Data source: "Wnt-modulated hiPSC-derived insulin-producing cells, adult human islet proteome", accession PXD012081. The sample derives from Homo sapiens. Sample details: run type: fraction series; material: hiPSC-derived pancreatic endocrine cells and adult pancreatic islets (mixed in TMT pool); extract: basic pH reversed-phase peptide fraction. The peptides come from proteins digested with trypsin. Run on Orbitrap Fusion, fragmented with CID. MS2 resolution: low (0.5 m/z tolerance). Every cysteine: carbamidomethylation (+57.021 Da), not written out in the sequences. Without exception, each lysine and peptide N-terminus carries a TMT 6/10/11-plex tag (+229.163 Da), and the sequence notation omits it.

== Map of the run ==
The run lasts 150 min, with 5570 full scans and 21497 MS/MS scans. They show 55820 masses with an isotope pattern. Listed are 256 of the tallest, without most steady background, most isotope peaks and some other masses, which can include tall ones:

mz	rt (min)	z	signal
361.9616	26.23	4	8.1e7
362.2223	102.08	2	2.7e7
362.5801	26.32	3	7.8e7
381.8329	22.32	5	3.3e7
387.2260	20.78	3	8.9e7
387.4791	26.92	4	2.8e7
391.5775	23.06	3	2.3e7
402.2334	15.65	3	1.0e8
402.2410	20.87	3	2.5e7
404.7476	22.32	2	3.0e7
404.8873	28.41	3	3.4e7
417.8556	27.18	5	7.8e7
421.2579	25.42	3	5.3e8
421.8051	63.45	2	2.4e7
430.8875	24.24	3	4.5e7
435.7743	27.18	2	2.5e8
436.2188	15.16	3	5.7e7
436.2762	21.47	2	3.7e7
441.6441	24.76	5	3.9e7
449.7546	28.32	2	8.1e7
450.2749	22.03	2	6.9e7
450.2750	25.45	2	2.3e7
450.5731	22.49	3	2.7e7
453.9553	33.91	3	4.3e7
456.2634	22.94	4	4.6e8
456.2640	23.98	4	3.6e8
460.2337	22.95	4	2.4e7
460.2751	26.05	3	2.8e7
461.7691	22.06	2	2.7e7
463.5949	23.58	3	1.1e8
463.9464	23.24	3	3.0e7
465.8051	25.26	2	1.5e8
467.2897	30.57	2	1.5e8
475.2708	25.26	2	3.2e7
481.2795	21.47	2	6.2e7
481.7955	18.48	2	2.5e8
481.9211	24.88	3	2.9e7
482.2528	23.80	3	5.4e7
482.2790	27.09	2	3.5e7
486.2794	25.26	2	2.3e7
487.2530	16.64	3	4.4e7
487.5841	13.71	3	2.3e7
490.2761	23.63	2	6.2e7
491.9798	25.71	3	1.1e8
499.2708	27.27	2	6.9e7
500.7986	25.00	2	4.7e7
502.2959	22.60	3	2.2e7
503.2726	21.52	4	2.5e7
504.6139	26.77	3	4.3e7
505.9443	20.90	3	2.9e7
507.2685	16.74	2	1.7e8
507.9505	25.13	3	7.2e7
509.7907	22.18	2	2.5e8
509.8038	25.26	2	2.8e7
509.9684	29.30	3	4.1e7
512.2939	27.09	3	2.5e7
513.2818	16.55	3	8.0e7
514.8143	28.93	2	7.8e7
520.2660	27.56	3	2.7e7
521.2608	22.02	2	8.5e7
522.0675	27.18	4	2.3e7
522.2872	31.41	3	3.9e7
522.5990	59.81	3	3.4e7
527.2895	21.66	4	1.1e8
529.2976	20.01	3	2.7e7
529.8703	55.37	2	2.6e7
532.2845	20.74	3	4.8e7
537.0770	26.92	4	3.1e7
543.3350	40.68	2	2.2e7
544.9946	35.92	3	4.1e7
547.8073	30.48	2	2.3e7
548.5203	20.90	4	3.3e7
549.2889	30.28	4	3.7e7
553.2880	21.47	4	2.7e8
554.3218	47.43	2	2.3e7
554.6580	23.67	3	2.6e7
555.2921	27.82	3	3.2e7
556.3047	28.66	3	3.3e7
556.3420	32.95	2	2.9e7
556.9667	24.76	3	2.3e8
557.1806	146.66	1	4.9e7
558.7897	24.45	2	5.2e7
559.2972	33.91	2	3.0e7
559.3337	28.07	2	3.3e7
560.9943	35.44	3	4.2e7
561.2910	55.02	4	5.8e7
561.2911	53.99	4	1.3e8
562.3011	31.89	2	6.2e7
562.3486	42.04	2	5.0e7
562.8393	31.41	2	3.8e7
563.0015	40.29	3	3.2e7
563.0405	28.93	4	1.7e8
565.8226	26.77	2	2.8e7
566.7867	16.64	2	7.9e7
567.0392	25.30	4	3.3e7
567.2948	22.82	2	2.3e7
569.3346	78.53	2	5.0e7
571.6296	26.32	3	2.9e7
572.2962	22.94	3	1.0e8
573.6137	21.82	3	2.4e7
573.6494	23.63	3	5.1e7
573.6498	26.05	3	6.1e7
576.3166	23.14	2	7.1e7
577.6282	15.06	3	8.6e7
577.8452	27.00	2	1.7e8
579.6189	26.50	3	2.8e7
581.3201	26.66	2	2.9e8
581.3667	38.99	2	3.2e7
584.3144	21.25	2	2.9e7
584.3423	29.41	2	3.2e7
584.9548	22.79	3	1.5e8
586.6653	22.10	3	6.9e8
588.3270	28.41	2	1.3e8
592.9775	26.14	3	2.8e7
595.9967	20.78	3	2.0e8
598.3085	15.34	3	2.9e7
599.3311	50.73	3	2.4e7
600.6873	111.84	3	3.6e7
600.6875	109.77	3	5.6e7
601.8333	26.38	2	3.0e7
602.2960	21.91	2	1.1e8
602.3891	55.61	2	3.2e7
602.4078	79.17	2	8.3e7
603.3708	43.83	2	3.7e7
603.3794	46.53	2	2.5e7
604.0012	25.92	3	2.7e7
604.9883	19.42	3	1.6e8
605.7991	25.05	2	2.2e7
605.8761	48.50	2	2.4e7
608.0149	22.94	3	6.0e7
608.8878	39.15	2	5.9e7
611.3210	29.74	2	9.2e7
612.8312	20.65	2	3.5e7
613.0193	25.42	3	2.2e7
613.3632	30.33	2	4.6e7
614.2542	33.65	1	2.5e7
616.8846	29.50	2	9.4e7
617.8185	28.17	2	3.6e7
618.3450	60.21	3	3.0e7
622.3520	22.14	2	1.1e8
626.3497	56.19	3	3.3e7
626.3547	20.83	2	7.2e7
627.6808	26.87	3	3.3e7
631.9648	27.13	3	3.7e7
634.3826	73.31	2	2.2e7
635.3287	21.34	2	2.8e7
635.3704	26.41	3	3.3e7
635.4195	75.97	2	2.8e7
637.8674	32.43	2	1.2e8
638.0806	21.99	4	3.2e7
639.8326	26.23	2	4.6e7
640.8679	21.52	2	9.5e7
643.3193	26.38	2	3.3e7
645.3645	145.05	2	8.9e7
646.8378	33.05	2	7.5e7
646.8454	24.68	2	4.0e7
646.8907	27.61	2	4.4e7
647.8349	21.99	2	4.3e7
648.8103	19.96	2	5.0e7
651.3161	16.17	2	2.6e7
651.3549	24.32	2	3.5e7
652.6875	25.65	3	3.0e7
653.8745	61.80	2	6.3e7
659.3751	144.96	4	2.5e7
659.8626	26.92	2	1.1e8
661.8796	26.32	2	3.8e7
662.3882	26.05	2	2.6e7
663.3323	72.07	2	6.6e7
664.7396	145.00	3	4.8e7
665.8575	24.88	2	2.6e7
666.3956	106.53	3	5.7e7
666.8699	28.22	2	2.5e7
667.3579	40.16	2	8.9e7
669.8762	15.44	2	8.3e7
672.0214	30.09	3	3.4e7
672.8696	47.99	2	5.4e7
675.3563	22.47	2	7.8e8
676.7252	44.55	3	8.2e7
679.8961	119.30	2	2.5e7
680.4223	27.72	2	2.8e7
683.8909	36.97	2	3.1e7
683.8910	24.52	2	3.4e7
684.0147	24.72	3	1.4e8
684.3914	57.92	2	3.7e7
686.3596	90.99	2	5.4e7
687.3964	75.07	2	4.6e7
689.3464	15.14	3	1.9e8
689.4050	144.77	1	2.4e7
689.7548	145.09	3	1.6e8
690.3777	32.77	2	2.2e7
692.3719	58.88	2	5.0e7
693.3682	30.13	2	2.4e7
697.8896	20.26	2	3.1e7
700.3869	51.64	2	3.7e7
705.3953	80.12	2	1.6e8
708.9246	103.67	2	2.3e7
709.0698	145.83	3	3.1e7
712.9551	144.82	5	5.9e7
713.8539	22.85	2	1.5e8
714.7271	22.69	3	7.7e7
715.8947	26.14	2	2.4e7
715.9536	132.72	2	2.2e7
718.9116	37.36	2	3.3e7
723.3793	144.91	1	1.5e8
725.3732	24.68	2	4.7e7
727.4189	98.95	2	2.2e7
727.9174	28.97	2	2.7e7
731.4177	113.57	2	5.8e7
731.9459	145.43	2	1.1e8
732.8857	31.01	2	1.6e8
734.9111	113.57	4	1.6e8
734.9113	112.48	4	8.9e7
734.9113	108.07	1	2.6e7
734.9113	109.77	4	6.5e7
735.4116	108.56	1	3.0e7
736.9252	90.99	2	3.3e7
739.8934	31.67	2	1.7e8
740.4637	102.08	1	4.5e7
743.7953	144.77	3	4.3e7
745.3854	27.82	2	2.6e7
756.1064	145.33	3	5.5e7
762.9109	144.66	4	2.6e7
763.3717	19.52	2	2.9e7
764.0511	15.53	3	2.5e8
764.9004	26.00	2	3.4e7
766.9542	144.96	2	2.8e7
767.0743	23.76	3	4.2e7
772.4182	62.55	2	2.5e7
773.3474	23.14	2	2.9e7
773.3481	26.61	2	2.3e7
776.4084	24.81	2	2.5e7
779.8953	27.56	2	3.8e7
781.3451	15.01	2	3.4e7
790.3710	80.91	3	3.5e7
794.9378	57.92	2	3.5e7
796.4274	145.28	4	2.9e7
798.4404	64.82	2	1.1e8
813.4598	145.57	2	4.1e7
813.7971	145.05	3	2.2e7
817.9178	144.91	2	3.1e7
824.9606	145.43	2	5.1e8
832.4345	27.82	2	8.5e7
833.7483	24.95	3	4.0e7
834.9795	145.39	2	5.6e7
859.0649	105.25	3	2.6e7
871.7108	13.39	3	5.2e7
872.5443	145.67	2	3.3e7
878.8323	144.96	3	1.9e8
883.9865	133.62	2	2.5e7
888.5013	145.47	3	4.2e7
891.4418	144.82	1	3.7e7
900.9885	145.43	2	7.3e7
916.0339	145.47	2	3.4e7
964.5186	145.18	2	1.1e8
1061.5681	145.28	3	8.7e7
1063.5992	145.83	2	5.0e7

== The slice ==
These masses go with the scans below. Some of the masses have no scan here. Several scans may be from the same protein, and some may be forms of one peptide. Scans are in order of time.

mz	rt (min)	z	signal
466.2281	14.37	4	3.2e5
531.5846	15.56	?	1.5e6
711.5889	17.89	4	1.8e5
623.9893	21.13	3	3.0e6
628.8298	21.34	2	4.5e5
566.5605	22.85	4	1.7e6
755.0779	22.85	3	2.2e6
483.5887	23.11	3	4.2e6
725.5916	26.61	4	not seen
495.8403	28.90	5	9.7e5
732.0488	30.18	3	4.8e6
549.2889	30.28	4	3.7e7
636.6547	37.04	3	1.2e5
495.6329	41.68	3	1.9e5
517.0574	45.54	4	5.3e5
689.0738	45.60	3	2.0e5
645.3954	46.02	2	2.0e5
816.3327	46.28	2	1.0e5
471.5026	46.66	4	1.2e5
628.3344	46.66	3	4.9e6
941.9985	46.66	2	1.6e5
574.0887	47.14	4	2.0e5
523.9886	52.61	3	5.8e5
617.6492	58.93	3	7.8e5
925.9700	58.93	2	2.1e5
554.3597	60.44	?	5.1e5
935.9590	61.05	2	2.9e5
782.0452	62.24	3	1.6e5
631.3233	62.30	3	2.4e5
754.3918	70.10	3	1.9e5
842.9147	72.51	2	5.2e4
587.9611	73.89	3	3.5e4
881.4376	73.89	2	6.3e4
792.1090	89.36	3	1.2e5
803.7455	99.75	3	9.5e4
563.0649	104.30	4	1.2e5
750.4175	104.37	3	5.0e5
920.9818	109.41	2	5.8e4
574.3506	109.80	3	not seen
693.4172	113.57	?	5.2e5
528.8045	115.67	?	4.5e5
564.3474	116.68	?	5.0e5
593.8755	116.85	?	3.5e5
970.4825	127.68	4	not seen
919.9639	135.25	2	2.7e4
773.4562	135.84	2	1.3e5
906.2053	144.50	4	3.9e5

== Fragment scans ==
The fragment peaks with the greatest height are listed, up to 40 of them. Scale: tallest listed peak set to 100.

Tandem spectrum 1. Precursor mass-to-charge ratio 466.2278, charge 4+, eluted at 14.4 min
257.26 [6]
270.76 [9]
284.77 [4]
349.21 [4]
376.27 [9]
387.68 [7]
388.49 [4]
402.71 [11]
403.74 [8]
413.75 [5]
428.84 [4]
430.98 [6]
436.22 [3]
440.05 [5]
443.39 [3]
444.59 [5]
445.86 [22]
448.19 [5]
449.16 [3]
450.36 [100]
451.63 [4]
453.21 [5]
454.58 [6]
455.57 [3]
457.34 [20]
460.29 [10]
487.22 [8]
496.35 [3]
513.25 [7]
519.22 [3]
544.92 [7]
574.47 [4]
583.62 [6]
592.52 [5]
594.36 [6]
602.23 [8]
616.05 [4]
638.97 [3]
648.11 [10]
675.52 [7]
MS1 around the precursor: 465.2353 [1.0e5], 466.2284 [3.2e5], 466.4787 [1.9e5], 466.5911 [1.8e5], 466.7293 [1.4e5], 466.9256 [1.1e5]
Call: NSHEEM[Oxidation]DNFHK
Confidence: confident
Source protein: GRIP and coiled-coil domain-containing protein 2 (GCC2, Q8IWJ2)
Identified fragments: 376.27 (y1); 487.22 (b6(2+)); 513.25 (y2); 602.23 (b8(2+)); 648.11 (y8(2+))

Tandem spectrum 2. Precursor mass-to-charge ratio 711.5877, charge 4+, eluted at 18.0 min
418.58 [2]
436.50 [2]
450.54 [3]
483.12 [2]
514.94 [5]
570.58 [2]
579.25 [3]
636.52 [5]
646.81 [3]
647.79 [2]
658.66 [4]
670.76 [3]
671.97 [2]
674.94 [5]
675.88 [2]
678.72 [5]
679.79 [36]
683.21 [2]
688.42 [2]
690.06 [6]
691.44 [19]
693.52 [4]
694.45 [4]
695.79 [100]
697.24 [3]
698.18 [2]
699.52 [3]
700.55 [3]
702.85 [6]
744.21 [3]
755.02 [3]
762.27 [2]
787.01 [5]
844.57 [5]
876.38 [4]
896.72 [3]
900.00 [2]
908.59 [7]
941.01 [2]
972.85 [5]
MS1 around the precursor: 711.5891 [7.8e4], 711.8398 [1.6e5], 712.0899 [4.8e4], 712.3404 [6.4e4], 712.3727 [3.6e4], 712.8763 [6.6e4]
Call: QM[Oxidation]QEHEQDSELREQM[Oxidation]SGYK
Confidence: confident
Source protein: Serine/threonine-protein kinase TAO1 (TAOK1, Q7L7X3)
Identified fragments: 679.79 (b9(2+)); 762.27 (b4); 787.01 (y11(2+)); 844.57 (y12(2+)); 908.59 (y13(2+))

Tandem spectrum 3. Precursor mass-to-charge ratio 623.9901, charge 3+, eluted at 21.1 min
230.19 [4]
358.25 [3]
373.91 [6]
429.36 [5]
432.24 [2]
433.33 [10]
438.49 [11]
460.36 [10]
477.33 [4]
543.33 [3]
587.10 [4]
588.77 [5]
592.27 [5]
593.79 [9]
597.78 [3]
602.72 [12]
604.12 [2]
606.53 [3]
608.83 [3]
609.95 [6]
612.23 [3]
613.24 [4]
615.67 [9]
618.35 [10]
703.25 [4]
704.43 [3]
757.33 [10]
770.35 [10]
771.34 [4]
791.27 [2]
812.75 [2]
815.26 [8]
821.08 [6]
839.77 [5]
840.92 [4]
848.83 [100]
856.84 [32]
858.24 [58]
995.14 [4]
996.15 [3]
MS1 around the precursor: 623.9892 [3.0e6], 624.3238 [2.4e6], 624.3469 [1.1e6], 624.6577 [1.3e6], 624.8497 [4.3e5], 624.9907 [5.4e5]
Call: QANCYEEVKDR
Confidence: confident
Source protein: Cofilin-1 (CFL1, P23528)
Identified fragments: 358.25 (b1); 373.91 (y4(2+)); 429.36 (b2); 438.49 (y5(2+)); 543.33 (b3); 618.35 (precursor-H2O(3+)); 703.25 (b4); 757.33 (y10(2+)); 848.83 (b10(2+))

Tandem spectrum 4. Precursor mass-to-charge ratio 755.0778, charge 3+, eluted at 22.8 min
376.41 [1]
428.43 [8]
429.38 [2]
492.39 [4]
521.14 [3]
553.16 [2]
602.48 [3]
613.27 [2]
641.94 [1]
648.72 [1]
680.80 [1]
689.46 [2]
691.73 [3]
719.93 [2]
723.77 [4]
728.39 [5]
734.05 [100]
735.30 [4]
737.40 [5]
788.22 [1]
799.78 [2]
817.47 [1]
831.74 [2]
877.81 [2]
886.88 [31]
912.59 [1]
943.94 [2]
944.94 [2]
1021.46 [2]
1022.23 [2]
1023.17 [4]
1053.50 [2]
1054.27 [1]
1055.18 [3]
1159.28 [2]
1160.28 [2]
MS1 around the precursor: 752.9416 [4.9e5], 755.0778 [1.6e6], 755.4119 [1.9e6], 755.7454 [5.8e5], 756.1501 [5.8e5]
Call: M[Oxidation]DPSAKPSASQSPEK
Confidence: confident
Source protein: Transcription factor SOX-11 (SOX11, P35716)
Identified fragments: 492.39 (b2); 602.48 (y3); 689.46 (y4); 831.74 (b12(2+)); 886.88 (y13(2+))

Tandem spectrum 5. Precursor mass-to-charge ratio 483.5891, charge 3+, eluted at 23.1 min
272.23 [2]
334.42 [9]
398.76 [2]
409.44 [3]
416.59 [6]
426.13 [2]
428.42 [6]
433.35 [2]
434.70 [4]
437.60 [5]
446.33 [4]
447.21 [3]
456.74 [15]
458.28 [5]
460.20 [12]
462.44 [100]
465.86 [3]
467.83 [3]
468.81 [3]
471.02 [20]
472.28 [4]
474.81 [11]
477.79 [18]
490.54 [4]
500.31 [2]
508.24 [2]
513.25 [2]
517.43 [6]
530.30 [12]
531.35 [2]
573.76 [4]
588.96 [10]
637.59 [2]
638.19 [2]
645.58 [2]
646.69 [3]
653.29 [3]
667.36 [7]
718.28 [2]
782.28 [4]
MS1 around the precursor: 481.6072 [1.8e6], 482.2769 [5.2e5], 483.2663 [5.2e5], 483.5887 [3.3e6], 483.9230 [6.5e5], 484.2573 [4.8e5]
Call: LM[Oxidation]YEHNLQR
Confidence: confident
Source protein: Protein PTHB1 (BBS9, Q3SYG4)
Identified fragments: 334.42 (y5(2+)); 460.20 (b5(2+)); 462.44 (a2); 472.28 (b2-H2O); 477.79 (precursor-H2O(3+)); 517.43 (b6(2+)); 530.30 (y4); 531.35 (y4 iso1); 573.76 (b7(2+)); 653.29 (b3); 667.36 (y5); 782.28 (b4)

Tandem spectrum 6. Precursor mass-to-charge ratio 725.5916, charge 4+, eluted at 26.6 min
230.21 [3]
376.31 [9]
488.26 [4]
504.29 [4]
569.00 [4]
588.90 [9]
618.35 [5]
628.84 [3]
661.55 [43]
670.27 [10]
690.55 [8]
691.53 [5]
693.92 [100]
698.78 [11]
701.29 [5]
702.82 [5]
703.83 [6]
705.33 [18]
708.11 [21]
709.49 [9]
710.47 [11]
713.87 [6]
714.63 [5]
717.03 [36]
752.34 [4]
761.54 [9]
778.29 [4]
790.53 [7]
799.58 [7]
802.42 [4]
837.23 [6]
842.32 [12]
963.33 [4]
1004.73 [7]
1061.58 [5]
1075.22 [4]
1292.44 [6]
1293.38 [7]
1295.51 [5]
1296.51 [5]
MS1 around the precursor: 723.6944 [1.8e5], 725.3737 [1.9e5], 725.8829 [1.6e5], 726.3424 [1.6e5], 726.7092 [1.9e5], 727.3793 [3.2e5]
Call: CKEM[Oxidation]CHPGECPFNCNQK
Confidence: confident
Source protein: NF-X1-type zinc finger protein NFXL1 (NFXL1, Q6ZNB6)
Identified fragments: 376.31 (y1); 504.29 (y2); 569.00 (y7(2+)); 588.90 (b10(3+)); 618.35 (y3); 670.27 (b12(3+)); 708.11 (b13(3+)); 709.49 (b7(2+)); 761.54 (b14(3+) or y4-NH3); 778.29 (y4); 790.53 (y11(2+)); 802.42 (b9(2+)); 842.32 (b16(3+)); 1004.73 (b12(2+)); 1061.58 (b13(2+))

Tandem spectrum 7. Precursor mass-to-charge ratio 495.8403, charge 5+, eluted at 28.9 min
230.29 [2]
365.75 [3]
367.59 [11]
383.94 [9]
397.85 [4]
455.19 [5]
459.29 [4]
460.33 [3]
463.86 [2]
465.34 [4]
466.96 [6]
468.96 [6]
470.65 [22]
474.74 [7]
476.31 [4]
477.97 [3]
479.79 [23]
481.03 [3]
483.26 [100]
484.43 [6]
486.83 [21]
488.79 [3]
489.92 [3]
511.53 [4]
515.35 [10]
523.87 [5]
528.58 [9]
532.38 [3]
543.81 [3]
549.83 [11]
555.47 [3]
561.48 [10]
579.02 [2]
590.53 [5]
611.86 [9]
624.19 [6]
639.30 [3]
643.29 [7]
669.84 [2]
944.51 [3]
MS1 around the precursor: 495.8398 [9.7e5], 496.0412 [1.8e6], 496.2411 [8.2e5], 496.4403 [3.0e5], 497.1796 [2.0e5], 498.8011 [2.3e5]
Call: IGDQWDKQHDM[Oxidation]GHMM[Oxidation]R
Confidence: tentative
Other possibilities: IGDQWDKQHDM[Oxidation]GHM[Oxidation]MR [doubtful]; IGDQWDKQHDMGHM[Oxidation]M[Oxidation]R [doubtful]
Same sequence; the site is what is uncertain.
Source protein: Fibronectin (FN1, P02751)
Identified fragments under the best match: 397.85 (y6(2+)); 515.35 (b3); 523.87 (y8(2+)); 549.83 (y11(3+)); 561.48 (b10(3+)); 611.86 (y12(3+)); 643.29 (b4); 944.51 (b6)

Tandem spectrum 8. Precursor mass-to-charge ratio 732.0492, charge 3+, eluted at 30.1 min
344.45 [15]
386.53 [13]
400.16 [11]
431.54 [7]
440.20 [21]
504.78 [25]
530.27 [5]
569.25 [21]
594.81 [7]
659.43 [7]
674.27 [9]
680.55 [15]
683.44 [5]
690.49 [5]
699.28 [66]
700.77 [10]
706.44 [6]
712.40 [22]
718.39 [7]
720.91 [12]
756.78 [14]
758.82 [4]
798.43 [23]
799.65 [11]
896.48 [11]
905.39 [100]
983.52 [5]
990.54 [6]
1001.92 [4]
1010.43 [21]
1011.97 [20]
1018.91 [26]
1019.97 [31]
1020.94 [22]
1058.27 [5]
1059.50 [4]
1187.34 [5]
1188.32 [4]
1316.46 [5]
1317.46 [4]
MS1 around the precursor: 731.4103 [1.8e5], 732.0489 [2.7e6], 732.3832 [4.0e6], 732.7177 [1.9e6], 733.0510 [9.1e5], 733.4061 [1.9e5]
Call: RPAEDMEEEQAFKR
Confidence: confident
Source protein: Heterogeneous nuclear ribonucleoprotein K (HNRNPK, P61978)
Identified fragments: 400.16 (b5(2+)); 440.20 (y5(2+)); 504.78 (y10(3+) or y6(2+)); 569.25 (y7(2+)); 674.27 (b13(3+)); 683.44 (b4); 699.28 (y9(2+)); 756.78 (y10(2+)); 758.82 (b11(2+)); 798.43 (b5); 905.39 (y13(2+)); 990.54 (y6-NH3); 1010.43 (b13(2+)); 1316.46 (b9); 1317.46 (b9 iso1)

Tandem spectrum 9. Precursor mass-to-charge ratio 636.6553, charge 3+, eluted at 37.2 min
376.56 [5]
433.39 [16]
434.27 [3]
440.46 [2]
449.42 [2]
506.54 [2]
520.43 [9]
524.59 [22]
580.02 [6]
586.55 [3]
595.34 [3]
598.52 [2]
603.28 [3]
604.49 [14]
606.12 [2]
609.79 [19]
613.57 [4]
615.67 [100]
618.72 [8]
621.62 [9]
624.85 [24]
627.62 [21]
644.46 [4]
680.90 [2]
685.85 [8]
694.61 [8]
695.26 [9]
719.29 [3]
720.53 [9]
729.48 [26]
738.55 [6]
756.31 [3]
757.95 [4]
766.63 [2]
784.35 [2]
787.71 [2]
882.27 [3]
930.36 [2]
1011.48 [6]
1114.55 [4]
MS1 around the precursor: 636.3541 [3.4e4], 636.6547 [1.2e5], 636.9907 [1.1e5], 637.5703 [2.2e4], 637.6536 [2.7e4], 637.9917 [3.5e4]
Call: LQTM[Oxidation]YEM[Oxidation]ETSGK
Confidence: confident
Source protein: Mitochondrial ornithine transporter 1 (SLC25A15, Q9Y619)
Identified fragments: 433.39 (y2); 434.27 (y2 iso1); 440.46 (y6-H2O(2+)); 506.54 (b6(2+)); 520.43 (y3); 580.02 (b7(2+)); 586.55 (y8-H2O(2+)); 595.34 (y8(2+)); 604.49 (y4-NH3); 621.62 (y4); 644.46 (b8(2+)); 685.85 (b9-H2O(2+)); 695.26 (b9(2+)); 729.48 (b10-H2O(2+)); 738.55 (b10(2+)); 757.95 (b11-H2O(2+)); 1011.48 (b6)

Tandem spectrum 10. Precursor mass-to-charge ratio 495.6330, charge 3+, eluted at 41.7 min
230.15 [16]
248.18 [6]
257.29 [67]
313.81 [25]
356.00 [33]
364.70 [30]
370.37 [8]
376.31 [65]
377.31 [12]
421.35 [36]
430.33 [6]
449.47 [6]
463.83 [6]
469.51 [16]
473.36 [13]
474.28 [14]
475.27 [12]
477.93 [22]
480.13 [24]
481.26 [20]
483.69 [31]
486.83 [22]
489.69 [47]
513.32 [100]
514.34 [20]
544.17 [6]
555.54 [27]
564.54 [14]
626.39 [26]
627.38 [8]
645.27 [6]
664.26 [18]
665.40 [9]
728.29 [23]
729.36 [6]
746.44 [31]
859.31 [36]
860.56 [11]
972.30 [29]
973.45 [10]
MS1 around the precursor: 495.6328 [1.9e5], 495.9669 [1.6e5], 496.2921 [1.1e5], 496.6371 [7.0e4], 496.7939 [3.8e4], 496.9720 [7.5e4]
Call: ENATTLLHK
Confidence: confident
Source protein: Kinetochore-associated protein 1 (KNTC1, P50748)
Identified fragments: 257.29 (y2(2+)); 313.81 (y3(2+)); 364.70 (b5-H2O(2+)); 370.37 (y4(2+)); 376.31 (y1); 377.31 (y1 iso1); 430.33 (b6(2+)); 473.36 (b2); 477.93 (b7-H2O(2+)); 486.83 (b7(2+)); 489.69 (precursor-H2O(3+)); 513.32 (y2); 514.34 (y2 iso1); 544.17 (b3); 626.39 (y3); 627.38 (y3 iso1); 645.27 (b4); 728.29 (b5-H2O); 746.44 (b5); 859.31 (b6)

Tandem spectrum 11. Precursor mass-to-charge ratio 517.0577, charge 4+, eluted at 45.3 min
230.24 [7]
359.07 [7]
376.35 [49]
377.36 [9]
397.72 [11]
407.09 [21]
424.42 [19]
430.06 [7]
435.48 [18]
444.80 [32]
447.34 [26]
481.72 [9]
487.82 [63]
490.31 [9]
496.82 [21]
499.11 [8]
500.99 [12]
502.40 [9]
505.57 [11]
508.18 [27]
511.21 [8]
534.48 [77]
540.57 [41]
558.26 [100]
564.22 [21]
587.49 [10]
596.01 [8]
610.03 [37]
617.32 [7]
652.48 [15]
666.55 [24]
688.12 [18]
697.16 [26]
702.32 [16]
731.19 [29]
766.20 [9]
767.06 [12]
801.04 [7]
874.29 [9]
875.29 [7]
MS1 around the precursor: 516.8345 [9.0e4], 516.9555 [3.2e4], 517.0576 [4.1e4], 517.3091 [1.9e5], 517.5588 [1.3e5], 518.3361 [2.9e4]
Call: KHSM[Oxidation]LFIEASAK
Confidence: confident
Source protein: Ras-related protein Rab-18 (RAB18, Q9NP72)
Identified fragments: 376.35 (y1); 377.36 (y1 iso1); 424.42 (y6(2+)); 444.80 (b7(3+)); 447.34 (y2); 534.48 (y3); 540.57 (b10(3+)); 564.22 (b11(3+)); 587.49 (b1); 610.03 (b6(2+)); 666.55 (b7(2+)); 731.19 (b8(2+) or y11-H2O(2+)); 801.04 (b10-H2O(2+))

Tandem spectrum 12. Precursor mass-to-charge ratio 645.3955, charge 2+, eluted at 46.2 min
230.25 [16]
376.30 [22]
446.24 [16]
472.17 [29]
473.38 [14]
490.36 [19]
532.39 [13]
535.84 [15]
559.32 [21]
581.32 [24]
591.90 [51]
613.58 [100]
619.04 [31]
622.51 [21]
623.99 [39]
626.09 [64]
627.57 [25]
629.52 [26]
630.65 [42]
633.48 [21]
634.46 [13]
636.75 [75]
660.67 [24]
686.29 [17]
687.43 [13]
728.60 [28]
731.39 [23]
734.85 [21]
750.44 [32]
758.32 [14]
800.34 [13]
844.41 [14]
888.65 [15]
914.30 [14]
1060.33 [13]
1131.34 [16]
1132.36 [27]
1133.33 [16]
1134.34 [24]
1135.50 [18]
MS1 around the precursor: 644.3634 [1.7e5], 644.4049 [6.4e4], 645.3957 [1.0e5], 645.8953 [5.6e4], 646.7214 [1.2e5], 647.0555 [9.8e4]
Call: SELAGLNK
Confidence: confident
Source protein: GRIP and coiled-coil domain-containing protein 2 (GCC2, Q8IWJ2)
Identified fragments: 376.30 (y1); 446.24 (b2); 490.36 (y2); 559.32 (b3); 630.65 (b4); 636.75 (precursor-H2O(2+)); 660.67 (y4); 731.39 (y5); 800.34 (b6); 844.41 (y6)

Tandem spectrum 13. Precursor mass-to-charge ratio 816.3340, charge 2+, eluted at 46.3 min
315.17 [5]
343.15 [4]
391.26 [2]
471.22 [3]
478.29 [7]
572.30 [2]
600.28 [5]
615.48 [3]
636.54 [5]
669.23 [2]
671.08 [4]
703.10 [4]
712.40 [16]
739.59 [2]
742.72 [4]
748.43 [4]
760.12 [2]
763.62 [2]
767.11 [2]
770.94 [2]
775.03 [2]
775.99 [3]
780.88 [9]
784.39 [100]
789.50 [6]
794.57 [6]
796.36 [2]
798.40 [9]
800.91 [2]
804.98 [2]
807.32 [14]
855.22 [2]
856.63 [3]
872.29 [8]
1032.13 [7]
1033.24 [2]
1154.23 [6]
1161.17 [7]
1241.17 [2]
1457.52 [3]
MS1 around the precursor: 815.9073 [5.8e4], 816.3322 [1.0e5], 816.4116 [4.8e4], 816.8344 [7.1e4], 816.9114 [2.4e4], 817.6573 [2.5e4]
Call: unassigned

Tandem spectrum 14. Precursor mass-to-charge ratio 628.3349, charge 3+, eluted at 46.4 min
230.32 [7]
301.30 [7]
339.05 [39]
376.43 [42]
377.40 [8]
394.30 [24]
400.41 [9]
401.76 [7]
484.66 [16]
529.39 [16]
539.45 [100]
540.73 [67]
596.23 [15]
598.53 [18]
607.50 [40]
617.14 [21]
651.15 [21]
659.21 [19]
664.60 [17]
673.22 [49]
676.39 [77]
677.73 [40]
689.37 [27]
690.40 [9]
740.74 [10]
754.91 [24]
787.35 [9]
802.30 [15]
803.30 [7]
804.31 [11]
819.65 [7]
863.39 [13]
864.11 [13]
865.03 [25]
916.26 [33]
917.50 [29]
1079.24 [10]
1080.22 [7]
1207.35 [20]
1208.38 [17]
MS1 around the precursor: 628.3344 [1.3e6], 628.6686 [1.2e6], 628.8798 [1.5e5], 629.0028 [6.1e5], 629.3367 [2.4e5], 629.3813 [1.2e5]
Call: AVECLNYQHYK
Confidence: confident
Source protein: Heterogeneous nuclear ribonucleoprotein K (HNRNPK, P61978)
Identified fragments: 301.30 (b1); 339.05 (y3(2+)); 376.43 (y1); 377.40 (y1 iso1); 400.41 (b2); 401.76 (b5(2+)); 484.66 (y5(2+)); 529.39 (b3); 539.45 (y2); 540.73 (b7(2+)); 673.22 (b9(2+)); 676.39 (y3); 677.73 (y8(2+)); 689.37 (b4); 690.40 (b4 iso1); 787.35 (y4-NH3); 802.30 (b5); 803.30 (b5 iso1); 804.31 (y4); 916.26 (b6)

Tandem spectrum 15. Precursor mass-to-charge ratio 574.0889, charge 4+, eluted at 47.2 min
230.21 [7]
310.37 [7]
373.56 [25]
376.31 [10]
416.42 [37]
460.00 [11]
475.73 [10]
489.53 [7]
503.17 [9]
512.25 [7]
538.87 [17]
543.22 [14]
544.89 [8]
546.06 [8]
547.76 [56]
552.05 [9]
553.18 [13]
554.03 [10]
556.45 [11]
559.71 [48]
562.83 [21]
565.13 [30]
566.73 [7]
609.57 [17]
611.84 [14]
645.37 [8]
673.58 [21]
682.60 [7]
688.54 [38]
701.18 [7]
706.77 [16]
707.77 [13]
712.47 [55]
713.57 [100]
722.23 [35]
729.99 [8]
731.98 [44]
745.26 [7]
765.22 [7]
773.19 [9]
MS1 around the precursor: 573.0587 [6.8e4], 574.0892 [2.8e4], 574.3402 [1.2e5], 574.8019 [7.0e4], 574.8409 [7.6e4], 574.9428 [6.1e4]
Call: EKDSSLVQLSESKR
Confidence: confident
Source protein: Calcium-binding and coiled-coil domain-containing protein 1 (CALCOCO1, Q9P1Z2)
Identified fragments: 310.37 (y3(2+)); 416.42 (b3(2+)); 460.00 (b4(2+)); 538.87 (y7(2+)); 559.71 (b6(2+)); 609.57 (b7(2+)); 673.58 (b8(2+)); 688.54 (y10(2+) or a2); 729.99 (b9(2+)); 731.98 (y11(2+))

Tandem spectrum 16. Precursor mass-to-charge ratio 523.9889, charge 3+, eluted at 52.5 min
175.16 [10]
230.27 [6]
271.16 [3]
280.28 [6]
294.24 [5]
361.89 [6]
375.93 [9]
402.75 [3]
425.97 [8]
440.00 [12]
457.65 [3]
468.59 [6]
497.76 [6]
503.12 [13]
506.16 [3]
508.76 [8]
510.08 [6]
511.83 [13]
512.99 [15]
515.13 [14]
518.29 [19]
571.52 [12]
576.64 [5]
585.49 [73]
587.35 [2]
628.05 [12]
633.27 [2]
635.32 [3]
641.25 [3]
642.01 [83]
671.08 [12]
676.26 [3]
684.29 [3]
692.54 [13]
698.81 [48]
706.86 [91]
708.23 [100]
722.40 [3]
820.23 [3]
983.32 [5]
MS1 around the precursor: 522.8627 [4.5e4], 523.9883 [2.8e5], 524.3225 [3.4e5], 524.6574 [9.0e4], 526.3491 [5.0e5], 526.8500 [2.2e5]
Call: KYQGSFILR
Confidence: confident
Source protein: Nondiscriminating glutamyl-tRNA synthetase EARS2, mitochondrial (EARS2, Q5JPH6)
Identified fragments: 175.16 (y1); 271.16 (y2-NH3); 294.24 (b1(2+)); 375.93 (b2(2+)); 440.00 (b3(2+)); 468.59 (b4(2+)); 511.83 (b5(2+)); 518.29 (precursor-H2O(3+)); 585.49 (b6(2+)); 587.35 (b1); 635.32 (y5); 642.01 (b7(2+)); 692.54 (y6); 698.81 (b8(2+)); 722.40 (a2)

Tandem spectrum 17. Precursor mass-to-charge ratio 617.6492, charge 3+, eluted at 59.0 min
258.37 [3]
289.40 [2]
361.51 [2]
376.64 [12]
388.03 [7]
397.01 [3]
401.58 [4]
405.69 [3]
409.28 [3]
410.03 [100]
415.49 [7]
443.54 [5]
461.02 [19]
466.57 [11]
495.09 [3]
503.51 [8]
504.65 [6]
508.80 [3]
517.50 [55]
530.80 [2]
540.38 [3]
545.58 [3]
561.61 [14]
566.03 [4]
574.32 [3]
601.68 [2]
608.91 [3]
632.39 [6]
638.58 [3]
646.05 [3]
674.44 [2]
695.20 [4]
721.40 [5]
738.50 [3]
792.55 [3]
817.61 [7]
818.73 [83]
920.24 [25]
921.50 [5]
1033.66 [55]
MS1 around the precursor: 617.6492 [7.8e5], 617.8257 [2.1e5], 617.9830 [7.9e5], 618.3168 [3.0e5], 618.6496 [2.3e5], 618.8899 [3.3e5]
Call: EWSCQLPCGQK
Confidence: confident
Source protein: NF-X1-type zinc finger protein NFXL1 (NFXL1, Q6ZNB6)
Identified fragments: 361.51 (y4(2+)); 376.64 (y1); 410.03 (y5(2+)); 461.02 (b5(2+)); 466.57 (y6(2+)); 517.50 (a2 or b6(2+)); 545.58 (b2); 561.61 (y3); 566.03 (b7(2+)); 632.39 (b3); 674.44 (b9(2+)); 792.55 (b4); 818.73 (y5); 1033.66 (b6)

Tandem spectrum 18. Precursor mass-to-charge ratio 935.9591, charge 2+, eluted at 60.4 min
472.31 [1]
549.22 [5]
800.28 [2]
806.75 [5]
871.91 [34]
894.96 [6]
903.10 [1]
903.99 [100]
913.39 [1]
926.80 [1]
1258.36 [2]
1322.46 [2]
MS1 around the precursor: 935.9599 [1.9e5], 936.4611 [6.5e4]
Call: IESIQLM[Oxidation]M[Oxidation]DSETGR
Confidence: fairly confident
Source protein: RNA-binding protein 39 (RBM39, Q14498)
Identified fragments: 549.22 (y5); 800.28 (b5); 913.39 (b6); 1322.46 (b9)

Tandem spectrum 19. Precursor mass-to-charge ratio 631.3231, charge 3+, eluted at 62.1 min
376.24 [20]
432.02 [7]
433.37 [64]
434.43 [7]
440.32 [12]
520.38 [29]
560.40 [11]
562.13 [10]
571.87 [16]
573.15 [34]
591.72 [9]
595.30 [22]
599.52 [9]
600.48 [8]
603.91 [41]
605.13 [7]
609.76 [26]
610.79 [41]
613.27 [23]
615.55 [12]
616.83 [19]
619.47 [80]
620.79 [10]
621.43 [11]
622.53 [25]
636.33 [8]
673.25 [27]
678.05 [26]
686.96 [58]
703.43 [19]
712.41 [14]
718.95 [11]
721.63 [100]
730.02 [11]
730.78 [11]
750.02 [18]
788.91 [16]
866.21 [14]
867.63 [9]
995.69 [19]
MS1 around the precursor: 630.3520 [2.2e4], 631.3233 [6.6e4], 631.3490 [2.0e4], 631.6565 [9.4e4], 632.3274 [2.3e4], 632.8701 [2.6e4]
Against scan 9, the neutral mass is about 16.00 Da lighter. Recurring here: scan 9's y2, y3, y4 and y8(2+). Shifted by that mass, divided by the ion's charge: that scan's b6 to 995.69, b7(2+) to 571.87, b8(2+) to 636.33, b9(2+) to 686.96, b10(2+) to 730.78.
Call: LQTMYEM[Oxidation]ETSGK
Confidence: confident
Source protein: Mitochondrial ornithine transporter 1 (SLC25A15, Q9Y619)
Identified fragments: 376.24 (y1); 433.37 (y2); 434.43 (y2 iso1); 520.38 (y3); 571.87 (b7(2+)); 595.30 (y8(2+)); 621.43 (y4); 636.33 (b8(2+)); 678.05 (b9-H2O(2+)); 686.96 (b9(2+)); 703.43 (b4); 721.63 (b10-H2O(2+)); 730.78 (b10(2+)); 750.02 (b11-H2O(2+)); 995.69 (b6)

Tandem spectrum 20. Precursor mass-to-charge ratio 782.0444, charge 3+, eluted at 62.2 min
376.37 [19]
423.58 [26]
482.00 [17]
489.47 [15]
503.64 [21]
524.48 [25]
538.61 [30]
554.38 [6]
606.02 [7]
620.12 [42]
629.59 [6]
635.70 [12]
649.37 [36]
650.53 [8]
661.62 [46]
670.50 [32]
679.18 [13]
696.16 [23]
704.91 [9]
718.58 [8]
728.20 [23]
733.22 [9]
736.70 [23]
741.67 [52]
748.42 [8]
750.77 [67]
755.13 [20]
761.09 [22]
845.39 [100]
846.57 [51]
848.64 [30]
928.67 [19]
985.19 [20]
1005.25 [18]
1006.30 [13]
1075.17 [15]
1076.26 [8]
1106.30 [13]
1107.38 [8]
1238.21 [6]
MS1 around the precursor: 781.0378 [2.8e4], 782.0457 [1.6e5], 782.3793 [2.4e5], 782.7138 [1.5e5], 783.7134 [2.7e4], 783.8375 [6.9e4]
Call: M[Oxidation]HM[Oxidation]EDGIYTCPVCIK
Confidence: confident
Source protein: Zinc finger protein Rlf (RLF, Q13129)
Identified fragments: 376.37 (y1); 423.58 (y5(2+)); 482.00 (b6(2+)); 489.47 (y2); 538.61 (b7(2+)); 620.12 (b8(2+)); 635.70 (y8(2+)); 649.37 (y3); 650.53 (y3 iso1); 670.50 (b9(2+)); 748.42 (y4); 750.77 (b10(2+)); 845.39 (y5); 846.57 (y5 iso1); 848.64 (b12(2+)); 928.67 (b13(2+)); 985.19 (b14(2+))

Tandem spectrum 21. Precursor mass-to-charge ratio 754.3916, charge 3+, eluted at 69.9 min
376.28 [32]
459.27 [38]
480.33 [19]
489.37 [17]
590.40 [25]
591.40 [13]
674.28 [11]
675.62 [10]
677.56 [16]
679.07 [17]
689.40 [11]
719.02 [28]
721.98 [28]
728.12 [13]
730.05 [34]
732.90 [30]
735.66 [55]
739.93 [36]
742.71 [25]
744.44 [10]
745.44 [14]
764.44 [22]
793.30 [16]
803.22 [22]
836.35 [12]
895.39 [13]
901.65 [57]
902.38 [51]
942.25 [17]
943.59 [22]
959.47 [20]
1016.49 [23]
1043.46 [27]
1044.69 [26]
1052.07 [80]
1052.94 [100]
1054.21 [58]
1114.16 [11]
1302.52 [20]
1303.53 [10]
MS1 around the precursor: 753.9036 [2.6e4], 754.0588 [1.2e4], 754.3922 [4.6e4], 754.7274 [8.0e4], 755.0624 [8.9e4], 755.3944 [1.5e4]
Call: NDGSAERPYFMSSTLK
Confidence: confident
Source protein: Choline transporter-like protein 2 (SLC44A2, Q8IWA5)
Identified fragments: 376.28 (y1); 459.27 (b2); 480.33 (b7(2+)); 489.37 (y2); 590.40 (y3); 674.28 (b5); 677.56 (y4); 730.05 (y10(2+)); 764.44 (y5); 793.30 (b12(2+)); 803.22 (b6); 836.35 (b13(2+)); 895.39 (y6); 902.38 (y14(2+)); 943.59 (b15(2+)); 959.47 (b7 or y15(2+))

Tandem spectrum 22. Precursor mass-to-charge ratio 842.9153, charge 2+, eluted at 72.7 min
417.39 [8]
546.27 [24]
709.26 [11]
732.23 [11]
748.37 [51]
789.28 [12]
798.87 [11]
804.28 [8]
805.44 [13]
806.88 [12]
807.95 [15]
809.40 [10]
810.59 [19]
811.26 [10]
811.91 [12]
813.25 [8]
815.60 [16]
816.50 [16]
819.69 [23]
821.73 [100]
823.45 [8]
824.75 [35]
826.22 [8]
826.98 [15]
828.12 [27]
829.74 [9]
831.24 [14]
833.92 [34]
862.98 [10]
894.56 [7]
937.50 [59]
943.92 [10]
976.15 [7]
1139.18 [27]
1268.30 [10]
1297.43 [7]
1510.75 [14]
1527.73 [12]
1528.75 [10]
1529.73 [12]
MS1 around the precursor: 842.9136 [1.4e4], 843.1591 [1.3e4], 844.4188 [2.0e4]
Call: SASSFLDSDELER
Confidence: confident
Source protein: RNA-binding protein 39 (RBM39, Q14498)
Identified fragments: 417.39 (y3); 546.27 (y4); 709.26 (b5); 748.37 (y6); 804.28 (b6-H2O); 833.92 (precursor-H2O(2+)); 937.50 (b7); 1297.43 (y11); 1510.75 (b12)

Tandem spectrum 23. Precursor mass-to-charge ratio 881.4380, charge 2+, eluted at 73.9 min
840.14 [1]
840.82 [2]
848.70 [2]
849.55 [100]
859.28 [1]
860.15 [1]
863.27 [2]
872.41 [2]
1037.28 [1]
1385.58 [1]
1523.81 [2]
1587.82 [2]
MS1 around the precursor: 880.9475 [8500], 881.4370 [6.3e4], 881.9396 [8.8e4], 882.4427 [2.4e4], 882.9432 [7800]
Call: M[Oxidation]YNAYGLITAEDR
Confidence: fairly confident
Source protein: Lysine-specific demethylase 3B (KDM3B, Q7LBC6)
Identified fragments: 872.41 (precursor-H2O(2+))

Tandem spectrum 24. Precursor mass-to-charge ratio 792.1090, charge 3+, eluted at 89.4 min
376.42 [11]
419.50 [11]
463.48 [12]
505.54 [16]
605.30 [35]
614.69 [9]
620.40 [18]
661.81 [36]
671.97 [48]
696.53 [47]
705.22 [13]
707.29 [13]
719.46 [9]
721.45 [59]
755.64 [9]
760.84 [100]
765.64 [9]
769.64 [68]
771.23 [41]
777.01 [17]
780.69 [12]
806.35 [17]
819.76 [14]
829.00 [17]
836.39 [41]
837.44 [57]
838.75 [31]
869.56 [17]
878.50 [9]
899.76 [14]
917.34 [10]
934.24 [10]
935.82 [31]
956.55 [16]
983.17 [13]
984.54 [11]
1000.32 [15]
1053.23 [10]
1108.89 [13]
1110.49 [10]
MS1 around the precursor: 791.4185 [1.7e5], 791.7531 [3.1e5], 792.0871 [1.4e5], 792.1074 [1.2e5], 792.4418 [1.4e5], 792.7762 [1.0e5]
Call: KFFVSCNVQSVDEK
Confidence: confident
Source protein: Acyl-coenzyme A thioesterase THEM4 (THEM4, Q5T1C6)
Identified fragments: 376.42 (y1); 505.54 (y2); 614.69 (b6(2+)); 620.40 (y3); 719.46 (y4); 806.35 (y5); 935.82 (b12(2+)); 1000.32 (b13(2+))

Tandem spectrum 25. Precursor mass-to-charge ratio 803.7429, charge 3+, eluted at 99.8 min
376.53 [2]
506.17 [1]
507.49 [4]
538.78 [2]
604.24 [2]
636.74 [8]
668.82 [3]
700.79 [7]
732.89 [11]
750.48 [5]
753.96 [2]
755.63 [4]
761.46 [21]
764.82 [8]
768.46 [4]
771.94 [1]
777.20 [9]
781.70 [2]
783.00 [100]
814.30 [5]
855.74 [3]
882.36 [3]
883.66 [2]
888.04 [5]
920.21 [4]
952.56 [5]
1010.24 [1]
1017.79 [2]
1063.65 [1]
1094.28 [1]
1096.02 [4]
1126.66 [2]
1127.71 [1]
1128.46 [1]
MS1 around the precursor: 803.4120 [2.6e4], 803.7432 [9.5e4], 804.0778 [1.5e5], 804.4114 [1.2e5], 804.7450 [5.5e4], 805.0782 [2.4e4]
Call: KMEM[Oxidation]EM[Oxidation]EQVFEMK
Confidence: tentative
Other possibilities: KM[Oxidation]EMEM[Oxidation]EQVFEMK [doubtful]; KM[Oxidation]EM[Oxidation]EMEQVFEMK [doubtful]
Same sequence; the site is what is uncertain.
Source protein: Septin-7 (SEPTIN7, Q16181)
Identified fragments under the best match: 376.53 (y1); 507.49 (y2); 755.63 (b8-H2O(2+)); 764.82 (b8(2+)); 814.30 (b9(2+))

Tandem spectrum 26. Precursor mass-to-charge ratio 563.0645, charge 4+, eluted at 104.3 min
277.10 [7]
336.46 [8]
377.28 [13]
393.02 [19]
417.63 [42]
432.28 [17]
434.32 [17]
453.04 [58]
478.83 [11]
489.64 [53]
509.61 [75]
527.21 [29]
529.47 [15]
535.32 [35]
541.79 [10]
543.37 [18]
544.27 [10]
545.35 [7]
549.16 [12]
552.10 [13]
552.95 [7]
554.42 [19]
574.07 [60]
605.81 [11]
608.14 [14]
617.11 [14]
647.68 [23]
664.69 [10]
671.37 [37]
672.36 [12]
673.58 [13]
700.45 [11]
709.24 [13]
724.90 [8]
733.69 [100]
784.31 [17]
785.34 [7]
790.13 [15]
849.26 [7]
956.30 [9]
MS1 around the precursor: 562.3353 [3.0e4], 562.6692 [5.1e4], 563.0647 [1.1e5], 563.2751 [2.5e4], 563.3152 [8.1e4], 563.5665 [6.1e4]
Call: ALEQLN[Deamidated]GFELAGRPM[Oxidation]K
Confidence: fairly confident
Other possibilities: ALEQLN[Deamidated]GFELAGRP[Oxidation]MK [doubtful]
Same sequence; the site is what is uncertain.
Source protein: RNA-binding protein 39 (RBM39, Q14498)
Identified fragments under the best match: 336.46 (b4(2+)); 417.63 (y5(2+)); 432.28 (y9(3+)); 453.04 (y6(2+)); 489.64 (y11(3+)); 509.61 (y7(2+)); 527.21 (y12(3+)); 543.37 (b3); 574.07 (y8(2+)); 617.11 (b9(2+)); 647.68 (y9(2+)); 671.37 (b4); 672.36 (b4 iso1); 673.58 (b10(2+)); 709.24 (b11(2+)); 733.69 (y11(2+)); 784.31 (b5); 785.34 (b5 iso1); 790.13 (y12(2+))

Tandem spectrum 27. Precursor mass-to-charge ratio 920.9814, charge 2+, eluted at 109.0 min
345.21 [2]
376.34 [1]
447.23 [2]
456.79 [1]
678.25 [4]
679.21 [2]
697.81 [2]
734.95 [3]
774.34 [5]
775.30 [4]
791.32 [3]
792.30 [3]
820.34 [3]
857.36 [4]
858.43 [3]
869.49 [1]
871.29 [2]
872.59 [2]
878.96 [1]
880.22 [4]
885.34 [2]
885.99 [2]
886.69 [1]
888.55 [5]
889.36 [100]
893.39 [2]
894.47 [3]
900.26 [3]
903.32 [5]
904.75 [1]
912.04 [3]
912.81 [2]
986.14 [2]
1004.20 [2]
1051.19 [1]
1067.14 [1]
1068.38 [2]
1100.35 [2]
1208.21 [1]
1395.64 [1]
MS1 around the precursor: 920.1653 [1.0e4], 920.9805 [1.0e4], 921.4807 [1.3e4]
Call: DWFIEM[Oxidation]PTEAK
Confidence: fairly confident
Source protein: Microtubule-associated protein 2 (MAP2, P11137)
Identified fragments: 447.23 (y2); 678.25 (b3); 679.21 (b3 iso1); 774.34 (y5); 791.32 (b4); 912.04 (precursor-H2O(2+))

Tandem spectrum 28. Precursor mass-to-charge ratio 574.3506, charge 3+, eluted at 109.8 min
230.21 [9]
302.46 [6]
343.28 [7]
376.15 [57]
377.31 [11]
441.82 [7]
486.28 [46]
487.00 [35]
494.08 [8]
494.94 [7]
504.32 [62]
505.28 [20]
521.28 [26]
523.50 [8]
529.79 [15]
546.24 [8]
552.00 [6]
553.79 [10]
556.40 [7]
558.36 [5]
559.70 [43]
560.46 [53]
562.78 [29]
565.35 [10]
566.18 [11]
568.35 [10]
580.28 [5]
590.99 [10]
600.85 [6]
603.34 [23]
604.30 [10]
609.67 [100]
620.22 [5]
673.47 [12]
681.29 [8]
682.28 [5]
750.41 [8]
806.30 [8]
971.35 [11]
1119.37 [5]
Call: QTLLTNAFVQK
Confidence: confident
Source protein: Kinetochore-associated protein 1 (KNTC1, P50748)
Identified fragments: 230.21 (b2(2+)); 343.28 (b4(2+)); 376.15 (y1); 377.31 (y1 iso1); 441.82 (b6-H2O(2+)); 486.28 (b7(2+) or y2-H2O); 504.32 (y2); 505.28 (y2 iso1); 559.70 (b8(2+)); 568.35 (precursor-H2O(3+)); 603.34 (y3); 604.30 (y3 iso1); 609.67 (b9(2+)); 673.47 (b10(2+) or y10-H2O(2+)); 750.41 (y4)

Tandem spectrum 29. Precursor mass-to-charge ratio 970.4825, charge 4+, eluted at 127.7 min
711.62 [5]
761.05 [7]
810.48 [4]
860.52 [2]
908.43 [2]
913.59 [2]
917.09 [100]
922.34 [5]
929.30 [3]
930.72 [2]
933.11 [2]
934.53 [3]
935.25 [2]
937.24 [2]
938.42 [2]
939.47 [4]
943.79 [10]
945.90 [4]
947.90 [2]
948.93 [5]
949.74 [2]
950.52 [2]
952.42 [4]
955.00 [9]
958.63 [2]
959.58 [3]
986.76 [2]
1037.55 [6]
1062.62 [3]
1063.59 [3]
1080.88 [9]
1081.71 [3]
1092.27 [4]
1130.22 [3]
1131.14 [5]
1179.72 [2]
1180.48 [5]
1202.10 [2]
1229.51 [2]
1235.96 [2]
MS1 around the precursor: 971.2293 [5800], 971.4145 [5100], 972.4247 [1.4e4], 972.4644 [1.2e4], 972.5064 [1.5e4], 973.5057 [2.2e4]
Call: VTVVCEPEDYVVVSTEM[Oxidation]QSSESKDTSLETR
Confidence: fairly confident
Source protein: Bifunctional purine biosynthesis protein ATIC (ATIC, P31939)
Identified fragments: 1037.55 (y16(2+)); 1080.88 (y17(2+))

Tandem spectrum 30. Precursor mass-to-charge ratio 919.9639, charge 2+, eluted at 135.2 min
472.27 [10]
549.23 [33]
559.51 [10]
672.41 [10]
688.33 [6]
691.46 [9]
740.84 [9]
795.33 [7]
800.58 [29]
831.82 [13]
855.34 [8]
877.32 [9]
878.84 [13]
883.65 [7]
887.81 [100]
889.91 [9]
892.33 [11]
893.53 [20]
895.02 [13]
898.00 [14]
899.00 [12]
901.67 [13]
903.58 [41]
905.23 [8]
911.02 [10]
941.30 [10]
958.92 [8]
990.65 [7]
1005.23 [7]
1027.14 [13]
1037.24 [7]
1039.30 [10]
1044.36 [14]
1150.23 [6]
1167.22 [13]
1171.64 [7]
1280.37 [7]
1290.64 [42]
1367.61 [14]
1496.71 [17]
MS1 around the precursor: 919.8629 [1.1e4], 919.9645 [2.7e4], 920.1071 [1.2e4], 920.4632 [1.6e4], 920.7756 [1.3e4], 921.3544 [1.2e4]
Compared with scan 18, the neutral mass is about 31.99 Da lighter. The peaks in common include that scan's b5 and y5. Shifted by that mass: scan 18's b9 to 1290.64.
Call: IESIQLMMDSETGR
Confidence: confident
Source protein: RNA-binding protein 39 (RBM39, Q14498)
Identified fragments: 472.27 (b2); 549.23 (y5); 559.51 (b3); 672.41 (b4); 795.33 (y7); 800.58 (b5); 911.02 (precursor-H2O(2+)); 1039.30 (y9); 1044.36 (b7); 1280.37 (y11); 1290.64 (b9); 1367.61 (y12); 1496.71 (y13)

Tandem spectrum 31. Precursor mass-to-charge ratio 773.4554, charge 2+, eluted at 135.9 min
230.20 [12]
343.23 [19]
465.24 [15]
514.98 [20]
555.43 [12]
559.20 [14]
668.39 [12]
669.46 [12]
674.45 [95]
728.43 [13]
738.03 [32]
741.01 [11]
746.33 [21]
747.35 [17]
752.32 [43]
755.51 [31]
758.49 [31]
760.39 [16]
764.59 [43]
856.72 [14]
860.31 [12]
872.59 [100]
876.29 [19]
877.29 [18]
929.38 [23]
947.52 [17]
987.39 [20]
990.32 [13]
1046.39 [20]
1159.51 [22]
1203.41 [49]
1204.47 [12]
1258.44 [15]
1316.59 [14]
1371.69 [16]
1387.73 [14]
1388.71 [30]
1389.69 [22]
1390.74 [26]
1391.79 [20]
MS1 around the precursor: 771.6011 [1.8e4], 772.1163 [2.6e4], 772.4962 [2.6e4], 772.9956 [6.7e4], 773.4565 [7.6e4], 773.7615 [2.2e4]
Call: LSEDSVSVLVLR
Confidence: confident
Source protein: Kinetochore-associated protein 1 (KNTC1, P50748)
Identified fragments: 343.23 (b1); 559.20 (b3); 668.39 (y6-H2O); 674.45 (b4); 764.59 (precursor-H2O(2+)); 860.31 (b6); 872.59 (y8); 929.38 (b7-H2O); 947.52 (b7); 987.39 (y9); 1046.39 (b8); 1159.51 (b9); 1203.41 (y11); 1204.47 (y11 iso1); 1258.44 (b10); 1371.69 (b11)

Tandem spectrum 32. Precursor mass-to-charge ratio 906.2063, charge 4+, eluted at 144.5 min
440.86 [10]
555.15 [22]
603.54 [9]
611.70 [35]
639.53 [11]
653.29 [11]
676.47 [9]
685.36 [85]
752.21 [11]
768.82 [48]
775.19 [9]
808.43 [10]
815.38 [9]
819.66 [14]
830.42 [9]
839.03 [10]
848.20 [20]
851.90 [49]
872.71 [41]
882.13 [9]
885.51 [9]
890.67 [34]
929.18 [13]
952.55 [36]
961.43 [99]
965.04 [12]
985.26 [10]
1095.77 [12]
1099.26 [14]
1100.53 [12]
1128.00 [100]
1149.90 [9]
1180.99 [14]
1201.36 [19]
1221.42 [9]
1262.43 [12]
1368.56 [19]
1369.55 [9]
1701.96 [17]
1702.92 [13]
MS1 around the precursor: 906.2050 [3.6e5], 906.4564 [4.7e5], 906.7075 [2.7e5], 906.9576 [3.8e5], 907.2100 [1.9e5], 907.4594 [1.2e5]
Call: GQSHEPENLM[Oxidation]PTQIIPGTALYNIGDM[Oxidation]VHAAR
Confidence: fairly confident
Source protein: Lysine-specific demethylase 3B (KDM3B, Q7LBC6)
Identified fragments: 555.15 (b8(2+)); 611.70 (b9(2+)); 639.53 (b4); 752.21 (y21(3+)); 815.38 (y7); 839.03 (y23(3+) or b13-H2O(2+)); 848.20 (b13(2+)); 851.90 (y16(2+)); 872.71 (y8); 961.43 (b15(2+)); 985.26 (y9); 1128.00 (y21(2+)); 1180.99 (b20(2+)); 1201.36 (y22(2+)); 1221.42 (b9); 1262.43 (b21(2+) or y11); 1368.56 (b10); 1369.55 (b10 iso1); 1701.96 (y16); 1702.92 (y16 iso1)

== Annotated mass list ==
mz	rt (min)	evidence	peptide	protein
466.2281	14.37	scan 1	NSHEEM[Oxidation]DNFHK	GCC2
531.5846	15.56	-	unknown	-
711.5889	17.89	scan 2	QM[Oxidation]QEHEQDSELREQM[Oxidation]SGYK	TAOK1
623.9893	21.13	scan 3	QANCYEEVKDR	CFL1
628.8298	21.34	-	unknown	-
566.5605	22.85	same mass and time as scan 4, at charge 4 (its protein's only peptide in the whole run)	M[Oxidation]DPSAKPSASQSPEK	SOX11 (rests on one peptide)
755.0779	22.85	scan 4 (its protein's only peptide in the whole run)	M[Oxidation]DPSAKPSASQSPEK	SOX11 (rests on one peptide)
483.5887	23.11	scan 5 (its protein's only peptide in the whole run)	LM[Oxidation]YEHNLQR	BBS9 (rests on one peptide)
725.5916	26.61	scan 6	CKEM[Oxidation]CHPGECPFNCNQK	NFXL1
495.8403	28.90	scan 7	IGDQWDKQHDM[Oxidation]GHMM[Oxidation]R (site uncertain)	FN1
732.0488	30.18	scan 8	RPAEDMEEEQAFKR	HNRNPK
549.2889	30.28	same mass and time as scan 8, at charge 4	RPAEDMEEEQAFKR	HNRNPK
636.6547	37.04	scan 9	LQTM[Oxidation]YEM[Oxidation]ETSGK	SLC25A15
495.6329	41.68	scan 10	ENATTLLHK	KNTC1
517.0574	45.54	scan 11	KHSM[Oxidation]LFIEASAK	RAB18
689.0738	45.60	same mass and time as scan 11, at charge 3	KHSM[Oxidation]LFIEASAK	RAB18
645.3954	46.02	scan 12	SELAGLNK	GCC2
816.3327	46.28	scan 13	unknown	-
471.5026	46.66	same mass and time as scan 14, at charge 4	AVECLNYQHYK	HNRNPK
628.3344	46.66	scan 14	AVECLNYQHYK	HNRNPK
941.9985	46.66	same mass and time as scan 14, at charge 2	AVECLNYQHYK	HNRNPK
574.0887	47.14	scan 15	EKDSSLVQLSESKR	CALCOCO1
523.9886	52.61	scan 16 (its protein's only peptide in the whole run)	KYQGSFILR	EARS2 (rests on one peptide)
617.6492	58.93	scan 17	EWSCQLPCGQK	NFXL1
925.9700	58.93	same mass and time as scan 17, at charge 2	EWSCQLPCGQK	NFXL1
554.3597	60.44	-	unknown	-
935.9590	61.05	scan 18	IESIQLM[Oxidation]M[Oxidation]DSETGR	RBM39
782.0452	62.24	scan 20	M[Oxidation]HM[Oxidation]EDGIYTCPVCIK	RLF
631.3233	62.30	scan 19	LQTMYEM[Oxidation]ETSGK	SLC25A15
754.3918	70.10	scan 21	NDGSAERPYFMSSTLK	SLC44A2
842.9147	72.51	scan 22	SASSFLDSDELER	RBM39
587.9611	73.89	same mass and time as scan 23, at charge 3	M[Oxidation]YNAYGLITAEDR	KDM3B
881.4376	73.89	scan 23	M[Oxidation]YNAYGLITAEDR	KDM3B
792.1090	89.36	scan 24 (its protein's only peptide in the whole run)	KFFVSCNVQSVDEK	THEM4 (rests on one peptide)
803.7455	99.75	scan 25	KMEM[Oxidation]EM[Oxidation]EQVFEMK (site uncertain)	SEPTIN7
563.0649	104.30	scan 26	ALEQLN[Deamidated]GFELAGRPM[Oxidation]K (site uncertain)	RBM39
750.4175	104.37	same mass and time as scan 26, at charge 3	ALEQLN[Deamidated]GFELAGRPM[Oxidation]K (site uncertain)	RBM39
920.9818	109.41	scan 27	DWFIEM[Oxidation]PTEAK	MAP2
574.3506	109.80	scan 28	QTLLTNAFVQK	KNTC1
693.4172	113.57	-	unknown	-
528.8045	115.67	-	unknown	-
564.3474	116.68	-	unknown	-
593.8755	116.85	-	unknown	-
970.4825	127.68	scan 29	VTVVCEPEDYVVVSTEM[Oxidation]QSSESKDTSLETR	ATIC
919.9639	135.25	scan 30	IESIQLMMDSETGR	RBM39
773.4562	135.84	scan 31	LSEDSVSVLVLR	KNTC1
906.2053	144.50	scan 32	GQSHEPENLM[Oxidation]PTQIIPGTALYNIGDM[Oxidation]VHAAR	KDM3B

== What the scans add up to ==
- Scans 1 and 12: 2 peptides of GRIP and coiled-coil domain-containing protein 2 (GCC2, Q8IWJ2). These scans cover residues 406-413 and 605-615 of its 1684 residues.
- Scans 6 and 17: 2 peptides of NF-X1-type zinc finger protein NFXL1 (NFXL1, Q6ZNB6). These scans cover residues 305-315 and 779-795 of its 911 residues.
- Scans 8 and 14: 2 peptides of Heterogeneous nuclear ribonucleoprotein K (HNRNPK, P61978). These scans cover residues 22-35 and 129-139 of its 463 residues.
- Scans 10, 28 and 31: 3 peptides of Kinetochore-associated protein 1 (KNTC1, P50748). These scans cover residues 117-127, 378-389 and 1325-1333 of its 2209 residues.
- Scans 18, 22, 26 and 30: 3 peptides of RNA-binding protein 39 (RBM39, Q14498). These scans cover residues 276-289, 307-322 and 334-346 of its 530 residues.
- Scans 23 and 32: 2 peptides of Lysine-specific demethylase 3B (KDM3B, Q7LBC6). These scans cover residues 1085-1115 and 1540-1552 of its 1761 residues.